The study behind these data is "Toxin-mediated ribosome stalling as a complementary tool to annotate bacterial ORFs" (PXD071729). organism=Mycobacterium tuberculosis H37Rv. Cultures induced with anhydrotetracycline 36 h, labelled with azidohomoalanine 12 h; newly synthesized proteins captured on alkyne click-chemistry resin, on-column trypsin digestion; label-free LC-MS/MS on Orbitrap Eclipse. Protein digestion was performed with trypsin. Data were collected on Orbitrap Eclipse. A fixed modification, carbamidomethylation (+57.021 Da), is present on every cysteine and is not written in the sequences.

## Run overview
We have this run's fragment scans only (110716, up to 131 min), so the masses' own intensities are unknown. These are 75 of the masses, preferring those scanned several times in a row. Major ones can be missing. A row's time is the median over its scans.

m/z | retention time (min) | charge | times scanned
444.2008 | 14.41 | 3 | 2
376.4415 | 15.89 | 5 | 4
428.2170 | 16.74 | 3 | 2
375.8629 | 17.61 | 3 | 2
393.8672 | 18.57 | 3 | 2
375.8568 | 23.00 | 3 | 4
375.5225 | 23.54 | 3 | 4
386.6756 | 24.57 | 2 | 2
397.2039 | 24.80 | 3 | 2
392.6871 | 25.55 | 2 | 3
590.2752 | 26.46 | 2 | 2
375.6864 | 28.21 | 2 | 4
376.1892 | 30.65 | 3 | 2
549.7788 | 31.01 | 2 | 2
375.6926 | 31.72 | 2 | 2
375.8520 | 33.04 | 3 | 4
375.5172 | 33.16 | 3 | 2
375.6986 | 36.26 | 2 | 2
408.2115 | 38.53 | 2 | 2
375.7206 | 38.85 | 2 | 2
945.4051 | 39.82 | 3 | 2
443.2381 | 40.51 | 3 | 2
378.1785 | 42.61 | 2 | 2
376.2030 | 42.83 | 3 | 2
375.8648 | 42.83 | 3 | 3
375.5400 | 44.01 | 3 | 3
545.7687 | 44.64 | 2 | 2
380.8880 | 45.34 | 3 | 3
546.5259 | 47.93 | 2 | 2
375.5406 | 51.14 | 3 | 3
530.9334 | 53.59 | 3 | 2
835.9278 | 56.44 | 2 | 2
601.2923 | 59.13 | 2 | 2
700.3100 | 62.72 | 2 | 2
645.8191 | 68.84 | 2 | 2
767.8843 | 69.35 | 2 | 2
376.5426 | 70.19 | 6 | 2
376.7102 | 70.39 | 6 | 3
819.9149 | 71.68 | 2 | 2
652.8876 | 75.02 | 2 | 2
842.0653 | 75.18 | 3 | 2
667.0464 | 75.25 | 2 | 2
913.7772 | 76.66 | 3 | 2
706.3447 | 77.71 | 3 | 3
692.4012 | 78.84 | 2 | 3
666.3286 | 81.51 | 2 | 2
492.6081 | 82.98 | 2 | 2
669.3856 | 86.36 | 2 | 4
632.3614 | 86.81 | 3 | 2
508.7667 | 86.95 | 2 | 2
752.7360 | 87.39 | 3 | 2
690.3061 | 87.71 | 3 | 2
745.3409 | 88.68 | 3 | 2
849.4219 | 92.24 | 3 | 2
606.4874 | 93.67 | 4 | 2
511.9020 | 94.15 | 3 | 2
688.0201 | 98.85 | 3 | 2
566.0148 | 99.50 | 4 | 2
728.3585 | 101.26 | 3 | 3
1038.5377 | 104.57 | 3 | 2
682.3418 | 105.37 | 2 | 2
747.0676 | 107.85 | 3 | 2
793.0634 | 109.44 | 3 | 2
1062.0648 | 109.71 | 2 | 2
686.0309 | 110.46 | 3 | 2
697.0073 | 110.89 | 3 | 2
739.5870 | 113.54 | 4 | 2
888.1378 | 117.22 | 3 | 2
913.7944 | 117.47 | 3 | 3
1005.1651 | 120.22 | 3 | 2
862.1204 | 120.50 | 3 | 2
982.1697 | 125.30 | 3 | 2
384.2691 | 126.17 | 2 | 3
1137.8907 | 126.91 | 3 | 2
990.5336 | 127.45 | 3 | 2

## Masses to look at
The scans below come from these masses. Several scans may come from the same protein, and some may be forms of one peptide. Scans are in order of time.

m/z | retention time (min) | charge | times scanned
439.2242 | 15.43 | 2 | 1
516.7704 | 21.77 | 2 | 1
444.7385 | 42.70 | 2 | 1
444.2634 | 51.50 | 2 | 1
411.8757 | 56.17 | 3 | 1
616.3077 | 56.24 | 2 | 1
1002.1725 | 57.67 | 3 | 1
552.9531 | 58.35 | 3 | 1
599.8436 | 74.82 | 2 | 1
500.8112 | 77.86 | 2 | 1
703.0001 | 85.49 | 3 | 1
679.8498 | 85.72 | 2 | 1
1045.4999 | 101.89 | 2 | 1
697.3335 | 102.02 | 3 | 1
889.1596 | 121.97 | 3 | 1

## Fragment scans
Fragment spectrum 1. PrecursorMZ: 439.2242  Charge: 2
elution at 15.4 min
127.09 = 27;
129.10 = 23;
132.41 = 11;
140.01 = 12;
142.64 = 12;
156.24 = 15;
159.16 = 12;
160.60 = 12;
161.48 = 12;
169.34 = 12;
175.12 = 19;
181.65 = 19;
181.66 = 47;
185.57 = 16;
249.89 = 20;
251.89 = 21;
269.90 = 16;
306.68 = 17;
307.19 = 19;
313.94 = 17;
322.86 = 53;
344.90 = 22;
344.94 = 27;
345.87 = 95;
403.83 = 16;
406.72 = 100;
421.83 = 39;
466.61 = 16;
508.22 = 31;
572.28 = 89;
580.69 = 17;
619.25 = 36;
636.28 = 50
Matched peaks: -
Ranking: unidentified

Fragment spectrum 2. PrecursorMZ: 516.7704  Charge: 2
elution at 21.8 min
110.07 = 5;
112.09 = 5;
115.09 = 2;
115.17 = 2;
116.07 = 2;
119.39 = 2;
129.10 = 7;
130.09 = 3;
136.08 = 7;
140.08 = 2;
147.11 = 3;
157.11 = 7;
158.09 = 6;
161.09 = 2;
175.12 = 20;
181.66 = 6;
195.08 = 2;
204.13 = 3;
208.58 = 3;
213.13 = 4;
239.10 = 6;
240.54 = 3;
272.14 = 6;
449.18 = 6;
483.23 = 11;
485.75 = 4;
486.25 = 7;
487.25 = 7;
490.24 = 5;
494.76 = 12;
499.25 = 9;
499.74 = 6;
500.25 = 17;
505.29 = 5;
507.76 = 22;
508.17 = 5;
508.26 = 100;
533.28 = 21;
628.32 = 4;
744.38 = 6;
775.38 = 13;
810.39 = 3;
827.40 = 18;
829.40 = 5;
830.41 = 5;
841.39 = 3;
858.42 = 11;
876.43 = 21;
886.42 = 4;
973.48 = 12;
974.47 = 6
Matched peaks: y1 175.12, y4 500.25, y5 628.32, y6 775.38, y7 876.43, b4 533.28, b6 744.38, b7 858.42, y1-H2O 157.11, y1-NH3 158.09, y2-NH3 272.14, y4-NH3 483.23, b7-NH3 841.39, a4 505.29, precursor-H2O(2+) 507.76, precursor-NH3(2+) 508.26, imm(R-NH3) 112.09
Ranking:
  RTFQPNNR	0.99
From: Large ribosomal subunit protein bL34 (rpmH, P9WH93)

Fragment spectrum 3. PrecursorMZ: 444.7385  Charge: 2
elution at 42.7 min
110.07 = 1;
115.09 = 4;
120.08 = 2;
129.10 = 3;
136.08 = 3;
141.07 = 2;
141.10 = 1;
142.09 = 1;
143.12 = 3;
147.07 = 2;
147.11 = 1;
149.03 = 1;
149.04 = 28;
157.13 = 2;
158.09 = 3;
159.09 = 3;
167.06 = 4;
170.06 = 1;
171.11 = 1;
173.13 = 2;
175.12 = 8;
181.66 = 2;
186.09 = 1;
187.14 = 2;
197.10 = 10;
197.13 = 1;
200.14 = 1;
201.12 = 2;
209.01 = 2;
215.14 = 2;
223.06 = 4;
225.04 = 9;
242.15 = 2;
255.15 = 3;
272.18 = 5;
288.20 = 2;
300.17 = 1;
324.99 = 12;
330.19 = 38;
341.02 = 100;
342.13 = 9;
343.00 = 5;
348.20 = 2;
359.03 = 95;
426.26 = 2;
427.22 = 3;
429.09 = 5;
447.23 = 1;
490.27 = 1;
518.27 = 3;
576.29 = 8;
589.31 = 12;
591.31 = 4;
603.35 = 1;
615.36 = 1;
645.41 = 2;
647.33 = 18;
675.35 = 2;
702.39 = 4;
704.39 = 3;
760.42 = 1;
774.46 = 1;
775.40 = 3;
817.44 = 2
Matched peaks: y1 175.12, y2 288.20, y4 576.29, y5 647.33, y6 760.42, y7 817.44, b3 242.15, y1-NH3 158.09
Ranking:
  AGIACQLR	0.90
From: Purine nucleoside phosphorylase Rv2149c (Rv2149c, P9WKD5)

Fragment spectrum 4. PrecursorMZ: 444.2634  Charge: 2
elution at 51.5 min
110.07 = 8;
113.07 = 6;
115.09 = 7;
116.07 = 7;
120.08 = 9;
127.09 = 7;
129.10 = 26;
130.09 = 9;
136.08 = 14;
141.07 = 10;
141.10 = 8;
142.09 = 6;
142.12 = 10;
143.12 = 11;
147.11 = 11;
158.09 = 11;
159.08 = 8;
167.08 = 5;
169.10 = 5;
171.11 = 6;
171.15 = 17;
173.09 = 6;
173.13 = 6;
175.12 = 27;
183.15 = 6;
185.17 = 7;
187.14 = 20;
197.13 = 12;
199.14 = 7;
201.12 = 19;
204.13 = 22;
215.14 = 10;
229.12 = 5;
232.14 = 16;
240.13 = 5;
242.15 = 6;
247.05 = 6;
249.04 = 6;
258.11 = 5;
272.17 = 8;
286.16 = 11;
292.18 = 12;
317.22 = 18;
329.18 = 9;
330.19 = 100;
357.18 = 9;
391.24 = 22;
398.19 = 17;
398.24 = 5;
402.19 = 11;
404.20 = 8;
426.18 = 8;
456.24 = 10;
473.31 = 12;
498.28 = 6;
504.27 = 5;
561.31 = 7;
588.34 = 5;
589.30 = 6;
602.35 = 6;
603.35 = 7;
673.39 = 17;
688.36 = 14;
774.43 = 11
Matched peaks: y1 147.11, y2 204.13, y3 317.22, y5 473.31, y6 602.35, y7 673.39, y8 774.43, b2 215.14, y1-H2O 129.10, y1-NH3 130.09, b2-H2O 197.13, a2 187.14, internal AEG 258.11, internal AEGV 357.18
Ranking:
  LTAEGVIGK	0.99
From: Putative antitoxin VapB49 (vapB49, P9WF15)

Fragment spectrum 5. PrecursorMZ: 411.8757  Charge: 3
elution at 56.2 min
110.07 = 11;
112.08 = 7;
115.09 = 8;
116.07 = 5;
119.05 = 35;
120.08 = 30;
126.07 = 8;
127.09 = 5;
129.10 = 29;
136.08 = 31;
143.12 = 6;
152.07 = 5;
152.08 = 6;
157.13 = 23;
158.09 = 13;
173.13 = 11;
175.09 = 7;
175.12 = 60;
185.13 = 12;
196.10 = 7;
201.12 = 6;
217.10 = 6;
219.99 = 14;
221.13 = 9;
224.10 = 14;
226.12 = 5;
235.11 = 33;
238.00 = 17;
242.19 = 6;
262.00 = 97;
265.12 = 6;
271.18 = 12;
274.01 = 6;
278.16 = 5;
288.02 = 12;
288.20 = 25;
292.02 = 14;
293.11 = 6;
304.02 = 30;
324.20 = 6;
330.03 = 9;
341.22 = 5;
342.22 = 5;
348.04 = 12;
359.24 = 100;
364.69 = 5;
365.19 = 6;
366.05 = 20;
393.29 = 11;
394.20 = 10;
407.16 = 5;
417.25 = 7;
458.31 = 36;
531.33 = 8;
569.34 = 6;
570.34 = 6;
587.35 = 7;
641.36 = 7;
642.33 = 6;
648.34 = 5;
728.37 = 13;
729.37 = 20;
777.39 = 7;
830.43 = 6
Matched peaks: y1 175.12, y2 288.20, y3 417.25, y6 728.37, y6(2+) 364.69, y1-NH3 158.09, y2-NH3 271.18, a2 235.11, imm(H) 110.07, imm(F) 120.08, y6(2+) M+1 365.19, y6 M+1 729.37
Ranking:
  DFAAVSSHELR selected as M+2	0.65
From: Sensor-type histidine kinase PrrB (prrB, P9WGK7), if the peptide is right

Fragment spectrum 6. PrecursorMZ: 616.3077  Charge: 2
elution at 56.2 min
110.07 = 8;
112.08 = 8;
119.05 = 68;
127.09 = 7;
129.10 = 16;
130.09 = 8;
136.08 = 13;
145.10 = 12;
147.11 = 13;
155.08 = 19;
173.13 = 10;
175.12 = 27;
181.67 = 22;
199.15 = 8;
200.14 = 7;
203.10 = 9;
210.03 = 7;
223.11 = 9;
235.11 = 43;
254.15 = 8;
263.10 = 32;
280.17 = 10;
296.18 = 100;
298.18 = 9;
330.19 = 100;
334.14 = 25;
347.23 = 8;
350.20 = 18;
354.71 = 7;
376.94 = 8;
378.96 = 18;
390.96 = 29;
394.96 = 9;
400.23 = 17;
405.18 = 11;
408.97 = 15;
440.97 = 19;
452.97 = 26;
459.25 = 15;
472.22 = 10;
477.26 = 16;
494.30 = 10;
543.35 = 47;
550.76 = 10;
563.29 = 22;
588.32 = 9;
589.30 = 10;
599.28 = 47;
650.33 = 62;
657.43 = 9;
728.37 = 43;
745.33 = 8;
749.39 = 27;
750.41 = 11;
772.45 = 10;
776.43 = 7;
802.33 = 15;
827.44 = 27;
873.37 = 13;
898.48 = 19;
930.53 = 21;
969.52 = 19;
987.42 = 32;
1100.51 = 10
Matched peaks: y1 175.12, y6 728.37, y7 827.44, y8 898.48, y9 969.52, b2 263.10, b3 334.14, b4 405.18, a2 235.11, imm(H) 110.07
Ranking:
  DFAAVSSHELR	0.99
From: Sensor-type histidine kinase PrrB (prrB, P9WGK7)

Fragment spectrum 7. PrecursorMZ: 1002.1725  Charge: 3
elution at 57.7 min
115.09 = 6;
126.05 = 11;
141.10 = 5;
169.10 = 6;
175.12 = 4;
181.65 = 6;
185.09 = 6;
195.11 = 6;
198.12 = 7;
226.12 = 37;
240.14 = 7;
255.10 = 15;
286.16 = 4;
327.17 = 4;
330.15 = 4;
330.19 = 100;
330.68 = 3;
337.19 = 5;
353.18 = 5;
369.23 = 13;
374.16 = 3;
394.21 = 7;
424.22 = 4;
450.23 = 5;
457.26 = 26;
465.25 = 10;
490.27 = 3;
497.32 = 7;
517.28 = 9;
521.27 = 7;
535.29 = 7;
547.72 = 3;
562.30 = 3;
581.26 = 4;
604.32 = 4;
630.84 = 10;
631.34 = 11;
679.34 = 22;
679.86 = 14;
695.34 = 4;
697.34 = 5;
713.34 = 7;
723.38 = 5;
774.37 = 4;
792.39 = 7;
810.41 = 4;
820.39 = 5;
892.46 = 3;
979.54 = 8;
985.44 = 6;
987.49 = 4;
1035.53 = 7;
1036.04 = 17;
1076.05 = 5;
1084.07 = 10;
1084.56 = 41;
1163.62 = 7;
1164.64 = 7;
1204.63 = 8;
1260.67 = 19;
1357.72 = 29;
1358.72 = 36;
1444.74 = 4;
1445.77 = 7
Matched peaks: y1 175.12, y3 369.23, y4 497.32, y8 979.54, y8(2+) 490.27, y10 1163.62, y11 1260.67, y11(2+) 630.84, y12 1357.72, y13 1444.74, y20(2+) 1035.53, y21(2+) 1084.07, b3 374.16, b2-H2O 255.10, b5-H2O 581.26, b8-H2O 820.39, internal PAA 240.14, internal TPQ 327.17, internal PAAP 337.19, internal PPSA 353.18, internal PQPA 394.21, internal TPQP 424.22, internal PPPSA 450.23, internal PQPAA 465.25, internal PPPSAA 521.27, internal PQPAAP 562.30, y11(2+) M+1 631.34, y12 M+1 1358.72
Ranking:
  (+42.01)-TETPQPAAPPPSAATTSPPPSPQQEKPPR	0.90
From: Conserved hypothetical proline rich protein (Rv3705A, I6YGY9)

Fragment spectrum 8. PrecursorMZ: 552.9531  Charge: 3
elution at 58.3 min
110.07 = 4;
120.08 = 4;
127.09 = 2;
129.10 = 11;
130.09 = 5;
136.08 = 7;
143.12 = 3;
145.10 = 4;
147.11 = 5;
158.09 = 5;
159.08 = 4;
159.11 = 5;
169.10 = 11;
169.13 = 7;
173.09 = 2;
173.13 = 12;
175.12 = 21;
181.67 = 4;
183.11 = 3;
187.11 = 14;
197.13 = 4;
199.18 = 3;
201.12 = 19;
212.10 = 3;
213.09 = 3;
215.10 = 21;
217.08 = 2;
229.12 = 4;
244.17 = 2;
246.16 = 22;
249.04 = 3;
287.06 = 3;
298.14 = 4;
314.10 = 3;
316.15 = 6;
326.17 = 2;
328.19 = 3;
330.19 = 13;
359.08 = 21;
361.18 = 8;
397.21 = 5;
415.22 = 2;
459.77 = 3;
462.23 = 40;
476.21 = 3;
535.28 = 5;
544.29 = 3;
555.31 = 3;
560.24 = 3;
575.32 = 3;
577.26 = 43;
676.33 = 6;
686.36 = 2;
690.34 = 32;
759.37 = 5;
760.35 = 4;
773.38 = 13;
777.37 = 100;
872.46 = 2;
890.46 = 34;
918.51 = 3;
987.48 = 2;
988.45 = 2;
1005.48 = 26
Matched peaks: y1 175.12, y3 361.18, y4 476.21, y5 577.26, y6 676.33, y7 773.38, b5 555.31, y1-NH3 158.09, y5-NH3 560.24, a2 201.12, internal VTD-H2O 298.14, internal VTD 316.15, internal PDL 326.17
Ranking:
  IDTKPDLTPVTDADR	0.99
From: Histidinol-phosphatase (hisN, P95189)
Likely co-fragmented peptide: VDISLDSEAR, charge 2, m/z 552.78; its peaks: b2 215.10, y2 246.16, b3 328.19, b4 415.22, y4 462.23, y6 690.34, y7 777.37, y8 890.46, y9 1005.48

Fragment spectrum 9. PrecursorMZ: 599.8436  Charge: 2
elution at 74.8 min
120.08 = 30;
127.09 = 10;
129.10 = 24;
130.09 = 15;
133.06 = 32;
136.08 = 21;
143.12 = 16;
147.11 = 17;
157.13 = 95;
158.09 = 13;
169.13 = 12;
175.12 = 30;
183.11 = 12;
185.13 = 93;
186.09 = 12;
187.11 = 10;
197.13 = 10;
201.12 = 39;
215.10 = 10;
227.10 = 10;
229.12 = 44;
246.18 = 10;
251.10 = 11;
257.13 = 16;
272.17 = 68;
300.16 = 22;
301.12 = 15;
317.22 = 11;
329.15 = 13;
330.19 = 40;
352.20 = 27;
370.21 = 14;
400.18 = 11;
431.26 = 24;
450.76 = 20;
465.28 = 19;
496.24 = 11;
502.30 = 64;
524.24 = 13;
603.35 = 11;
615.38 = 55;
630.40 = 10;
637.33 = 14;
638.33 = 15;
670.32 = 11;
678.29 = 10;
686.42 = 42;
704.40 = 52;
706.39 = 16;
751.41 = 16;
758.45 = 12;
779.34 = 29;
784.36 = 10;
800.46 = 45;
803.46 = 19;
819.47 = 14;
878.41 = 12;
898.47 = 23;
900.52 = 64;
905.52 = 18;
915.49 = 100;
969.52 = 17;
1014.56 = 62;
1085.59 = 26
Matched peaks: y1 147.11, y2 246.18, y3 317.22, y4 431.26, y5 502.30, y6 615.38, y7 686.42, y8 800.46, y9 915.49, y10 1014.56, y11 1085.59, b2 185.13, y1-H2O 129.10, y1-NH3 130.09, y9-NH3 898.47, b5-NH3 496.24, b8-NH3 751.41, a2 157.13, internal NA-CO 158.09, internal NA 186.09, internal VD-CO 187.11, internal VD 215.10, internal ANA 257.13, internal DNA 301.12, internal VDN 329.15, internal NAIA 370.21, internal AVDN 400.18
Ranking:
  LAVDNAIANAVK	0.99
From: Sensor-type histidine kinase PrrB (prrB, P9WGK7)
Likely co-fragmented peptide: LTHIPSGIVVTCQNEK, charge 3, m/z 599.32; its peaks: b3 352.20, b4 465.28, y5 678.29, b7 706.39, y6 779.34, y7 878.41

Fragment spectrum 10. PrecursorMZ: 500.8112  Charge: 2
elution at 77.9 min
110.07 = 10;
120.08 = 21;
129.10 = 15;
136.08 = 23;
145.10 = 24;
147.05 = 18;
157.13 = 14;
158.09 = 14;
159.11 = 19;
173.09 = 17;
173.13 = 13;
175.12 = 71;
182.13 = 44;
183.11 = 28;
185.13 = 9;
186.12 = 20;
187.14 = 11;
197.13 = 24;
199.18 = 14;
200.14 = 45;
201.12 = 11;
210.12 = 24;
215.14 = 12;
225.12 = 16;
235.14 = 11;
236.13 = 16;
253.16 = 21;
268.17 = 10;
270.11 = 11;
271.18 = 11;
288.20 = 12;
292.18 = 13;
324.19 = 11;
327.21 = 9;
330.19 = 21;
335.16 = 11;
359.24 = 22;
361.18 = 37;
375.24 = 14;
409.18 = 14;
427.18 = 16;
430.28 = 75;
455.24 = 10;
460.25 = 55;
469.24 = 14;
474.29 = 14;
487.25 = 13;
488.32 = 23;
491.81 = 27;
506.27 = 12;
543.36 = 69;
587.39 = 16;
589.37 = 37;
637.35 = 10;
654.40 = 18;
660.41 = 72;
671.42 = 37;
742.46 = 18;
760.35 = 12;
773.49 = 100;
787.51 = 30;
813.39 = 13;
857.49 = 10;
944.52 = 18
Matched peaks: y1 175.12, y3 375.24, y4 488.32, y5 589.37, y6 660.41, y7 773.49, y1-NH3 158.09, b2-H2O 210.12, b3-NH3 324.19, a2 200.14, precursor-H2O(2+) 491.81
Ranking:
  QVIATLLSR	0.90
  QVIATLSLR	0.10
Two adjacent residues could be the other way round.
From: Glucosyl-3-phosphoglycerate synthase (gpgS, P9WMW9)
Likely co-fragmented peptide: TAGGSLASDAQLAALR, charge 3, m/z 501.27; its peaks: b2 173.09, y2 288.20, y3 359.24, y4 430.28, b6 487.25, y5 543.36, y6 671.42, y7 742.46, b9 760.35, y8 857.49, y9 944.52

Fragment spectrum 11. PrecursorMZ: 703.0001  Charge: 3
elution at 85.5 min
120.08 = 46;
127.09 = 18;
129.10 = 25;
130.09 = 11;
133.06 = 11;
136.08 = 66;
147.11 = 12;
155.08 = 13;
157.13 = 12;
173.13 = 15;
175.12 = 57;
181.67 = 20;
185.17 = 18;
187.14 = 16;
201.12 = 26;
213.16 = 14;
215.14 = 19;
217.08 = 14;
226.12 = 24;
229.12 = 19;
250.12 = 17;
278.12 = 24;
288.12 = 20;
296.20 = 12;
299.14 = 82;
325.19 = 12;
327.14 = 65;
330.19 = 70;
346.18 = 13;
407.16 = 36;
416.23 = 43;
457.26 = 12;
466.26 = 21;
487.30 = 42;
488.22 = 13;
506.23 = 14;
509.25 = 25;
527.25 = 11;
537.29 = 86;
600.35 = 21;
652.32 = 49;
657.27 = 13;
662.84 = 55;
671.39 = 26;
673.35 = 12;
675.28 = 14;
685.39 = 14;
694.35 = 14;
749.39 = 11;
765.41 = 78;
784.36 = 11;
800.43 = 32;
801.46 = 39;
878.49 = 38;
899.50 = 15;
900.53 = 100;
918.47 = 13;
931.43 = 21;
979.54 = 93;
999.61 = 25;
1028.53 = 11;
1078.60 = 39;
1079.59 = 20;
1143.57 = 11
Matched peaks: y1 175.12, y4 416.23, y6 600.35, y7 671.39, y8 800.43, y9 899.50, y10 1028.53, y11 1143.57, b2 278.12, b3 407.16, b4 506.23, b4-H2O 488.22, a2 250.12, imm(Y) 136.08
Ranking:
  NYEVPAAM(+15.99)ADEVEAALPGSR selected as M+1	0.99
From: Purine nucleoside phosphorylase Rv2149c (Rv2149c, P9WKD5)

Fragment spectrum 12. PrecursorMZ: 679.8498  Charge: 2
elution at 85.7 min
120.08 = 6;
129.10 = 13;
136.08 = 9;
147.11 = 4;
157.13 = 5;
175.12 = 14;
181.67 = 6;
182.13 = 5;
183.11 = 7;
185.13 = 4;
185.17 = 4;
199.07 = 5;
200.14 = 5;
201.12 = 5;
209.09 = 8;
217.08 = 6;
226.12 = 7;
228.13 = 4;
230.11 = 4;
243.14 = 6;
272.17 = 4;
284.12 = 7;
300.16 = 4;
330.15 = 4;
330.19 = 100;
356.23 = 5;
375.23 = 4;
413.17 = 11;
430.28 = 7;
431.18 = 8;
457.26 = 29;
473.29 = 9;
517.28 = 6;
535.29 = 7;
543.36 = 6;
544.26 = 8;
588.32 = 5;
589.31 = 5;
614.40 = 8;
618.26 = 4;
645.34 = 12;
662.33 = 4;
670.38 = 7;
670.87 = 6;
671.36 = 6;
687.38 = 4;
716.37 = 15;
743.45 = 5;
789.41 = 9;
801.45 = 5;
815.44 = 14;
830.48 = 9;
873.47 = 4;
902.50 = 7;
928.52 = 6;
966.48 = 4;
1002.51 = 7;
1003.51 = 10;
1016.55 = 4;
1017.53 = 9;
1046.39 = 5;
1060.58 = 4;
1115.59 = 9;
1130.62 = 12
Matched peaks: y1 175.12, y5 473.29, y6 588.32, y7 645.34, y8 716.37, y9 815.44, y10 928.52, b4 431.18, b5 544.26, b3-H2O 284.12, b4-H2O 413.17, internal VAG 228.13, internal DLA 300.16
Ranking:
  (+42.01)-TASELVAGDLAGGR	0.99
From: Glucosyl-3-phosphoglycerate synthase (gpgS, P9WMW9)

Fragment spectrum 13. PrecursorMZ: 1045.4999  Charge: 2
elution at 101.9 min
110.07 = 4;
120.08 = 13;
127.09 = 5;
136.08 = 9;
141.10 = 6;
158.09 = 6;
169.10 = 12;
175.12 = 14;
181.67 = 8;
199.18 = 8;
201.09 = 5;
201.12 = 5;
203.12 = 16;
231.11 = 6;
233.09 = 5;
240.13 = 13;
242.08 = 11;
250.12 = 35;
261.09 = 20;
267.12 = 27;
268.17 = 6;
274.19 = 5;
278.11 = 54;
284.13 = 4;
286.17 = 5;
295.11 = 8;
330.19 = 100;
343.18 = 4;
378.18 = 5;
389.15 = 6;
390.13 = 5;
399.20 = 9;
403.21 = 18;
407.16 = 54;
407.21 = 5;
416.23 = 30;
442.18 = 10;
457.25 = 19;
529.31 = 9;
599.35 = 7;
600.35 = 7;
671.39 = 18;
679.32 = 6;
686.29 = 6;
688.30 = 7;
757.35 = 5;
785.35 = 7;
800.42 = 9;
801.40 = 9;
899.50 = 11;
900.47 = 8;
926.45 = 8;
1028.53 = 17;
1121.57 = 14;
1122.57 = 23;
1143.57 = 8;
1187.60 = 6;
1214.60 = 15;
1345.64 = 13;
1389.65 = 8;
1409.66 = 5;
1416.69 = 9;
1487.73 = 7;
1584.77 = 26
Matched peaks: y1 175.12, y4 416.23, y5 529.31, y6 600.35, y7 671.39, y8 800.42, y9 899.50, y10 1028.53, y11 1143.57, y12 1214.60, y13 1345.64, y14 1416.69, y15 1487.73, y16 1584.77, b2 278.11, b3 407.16, y1-NH3 158.09, y4-NH3 399.20, b2-NH3 261.09, b3-H2O 389.15, b3-NH3 390.13, a2 250.12, internal PA-CO 141.10, internal PA 169.10, internal EA 201.09, internal PAA 240.13, internal VPA 268.17, imm(Y) 136.08
Ranking:
  NYEVPAAMADEVEAALPGSR	0.99
From: Purine nucleoside phosphorylase Rv2149c (Rv2149c, P9WKD5)

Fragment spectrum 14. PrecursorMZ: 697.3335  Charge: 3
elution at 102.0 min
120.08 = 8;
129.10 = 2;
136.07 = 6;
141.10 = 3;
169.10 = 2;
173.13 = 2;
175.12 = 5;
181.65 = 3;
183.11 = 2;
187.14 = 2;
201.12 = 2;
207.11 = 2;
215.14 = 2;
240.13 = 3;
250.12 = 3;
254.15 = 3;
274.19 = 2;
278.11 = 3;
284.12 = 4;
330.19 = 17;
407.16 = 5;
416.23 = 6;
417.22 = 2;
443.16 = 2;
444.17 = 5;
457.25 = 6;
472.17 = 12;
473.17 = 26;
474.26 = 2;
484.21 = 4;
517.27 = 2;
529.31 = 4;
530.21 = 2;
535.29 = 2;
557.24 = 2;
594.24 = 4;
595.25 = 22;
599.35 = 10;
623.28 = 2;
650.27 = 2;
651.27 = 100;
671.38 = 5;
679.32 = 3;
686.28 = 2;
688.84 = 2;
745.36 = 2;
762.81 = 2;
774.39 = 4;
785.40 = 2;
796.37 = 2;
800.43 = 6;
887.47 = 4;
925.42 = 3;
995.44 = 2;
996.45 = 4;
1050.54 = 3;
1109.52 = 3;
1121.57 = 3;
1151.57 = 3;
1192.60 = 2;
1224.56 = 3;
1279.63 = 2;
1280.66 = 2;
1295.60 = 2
Same neutral mass as scan 13, in a different charge state and at about the same time. The peaks in common include scan 13's b2, b3, y1, y4, y5, y7 and y8.
Matched peaks: y1 175.12, y4 416.23, y5 529.31, y7 671.38, y8 800.43, b2 278.11, b3 407.16, a2 250.12, imm(Y) 136.07
Ranking:
  NYEVPAAMADEVEAALPGSR	0.90
From: Purine nucleoside phosphorylase Rv2149c (Rv2149c, P9WKD5)

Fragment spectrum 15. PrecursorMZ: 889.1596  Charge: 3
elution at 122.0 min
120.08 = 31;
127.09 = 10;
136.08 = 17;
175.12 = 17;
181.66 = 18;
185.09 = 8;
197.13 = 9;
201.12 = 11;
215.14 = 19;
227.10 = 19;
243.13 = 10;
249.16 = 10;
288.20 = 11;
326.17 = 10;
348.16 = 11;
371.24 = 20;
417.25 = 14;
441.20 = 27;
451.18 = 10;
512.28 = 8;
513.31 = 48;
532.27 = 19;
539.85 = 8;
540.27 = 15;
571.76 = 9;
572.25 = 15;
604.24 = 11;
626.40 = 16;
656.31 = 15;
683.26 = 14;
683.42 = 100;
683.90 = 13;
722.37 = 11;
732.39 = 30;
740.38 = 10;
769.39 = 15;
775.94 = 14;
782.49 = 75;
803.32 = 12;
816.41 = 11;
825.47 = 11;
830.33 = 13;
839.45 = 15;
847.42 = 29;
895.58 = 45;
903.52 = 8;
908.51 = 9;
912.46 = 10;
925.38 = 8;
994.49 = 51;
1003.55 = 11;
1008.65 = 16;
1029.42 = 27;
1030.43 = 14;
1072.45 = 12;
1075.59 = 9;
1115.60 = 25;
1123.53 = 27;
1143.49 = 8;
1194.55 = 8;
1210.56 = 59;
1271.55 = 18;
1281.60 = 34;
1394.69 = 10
Matched peaks: y1 175.12, y2 288.20, y5 513.31, y6 626.40, y7 683.42, y8 782.49, y9 895.58, y10 1008.65, y13(2+) 683.90, y15(2+) 775.94, y16(2+) 825.47, b7 816.41, b10 1115.60, a2 249.16, internal PDL 326.17, internal PDLD 441.20, internal PDLDV 540.27, internal PSPTCI 656.31, imm(Y) 136.08
Ranking:
  IYPDLDVSLVPSPTCIIVGLPAGLR	0.99
From: Sensor-type histidine kinase PrrB (prrB, P9WGK7)
Likely co-fragmented peptide: ELPEPDDEFAQLASEFDSIDELR, charge 3, m/z 889.08; its peaks: b2 243.13, y3 417.25, y4 532.27, y6 732.39, y7 847.42, b8 925.38, y8 994.49, b9 1072.45, y9 1123.53, y10 1210.56, b11 1271.55, y11 1281.60, y12 1394.69

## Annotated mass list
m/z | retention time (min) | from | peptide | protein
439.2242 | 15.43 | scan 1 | unknown | -
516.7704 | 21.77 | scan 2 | RTFQPNNR | rpmH
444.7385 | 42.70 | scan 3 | AGIACQLR | Rv2149c
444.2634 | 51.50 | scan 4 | LTAEGVIGK | vapB49
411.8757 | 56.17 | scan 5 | DFAAVSSHELR selected as M+2 (uncertain) | prrB, if the peptide is right
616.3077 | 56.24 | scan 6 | DFAAVSSHELR | prrB
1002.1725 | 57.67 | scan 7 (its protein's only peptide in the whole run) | (+42.01)-TETPQPAAPPPSAATTSPPPSPQQEKPPR | Conserved hypothetical proline rich protein (I6YGY9) (rests on one peptide)
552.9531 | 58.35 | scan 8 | IDTKPDLTPVTDADR | hisN
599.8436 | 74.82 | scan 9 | LAVDNAIANAVK | prrB
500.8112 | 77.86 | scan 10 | QVIATLLSR | gpgS
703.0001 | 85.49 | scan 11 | NYEVPAAM(+15.99)ADEVEAALPGSR selected as M+1 | Rv2149c
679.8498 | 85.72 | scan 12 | (+42.01)-TASELVAGDLAGGR | gpgS
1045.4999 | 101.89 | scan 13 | NYEVPAAMADEVEAALPGSR | Rv2149c
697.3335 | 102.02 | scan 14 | NYEVPAAMADEVEAALPGSR | Rv2149c
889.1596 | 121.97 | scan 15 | IYPDLDVSLVPSPTCIIVGLPAGLR | prrB

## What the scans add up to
- Scans 3, 11, 13 and 14: 2 peptides of Purine nucleoside phosphorylase Rv2149c (Rv2149c, P9WKD5). These scans cover residues 171-190 and 204-211 of its 250 residues.
- Scans 6, 9 and 15: 3 peptides of Sensor-type histidine kinase PrrB (prrB, P9WGK7). These scans cover residues 233-243 and 320-356 of its 446 residues. Scan 5 may belong here too.
- Scans 10 and 12: 2 peptides of Glucosyl-3-phosphoglycerate synthase (gpgS, P9WMW9). These scans cover residues 2-15 and 272-280 of its 324 residues.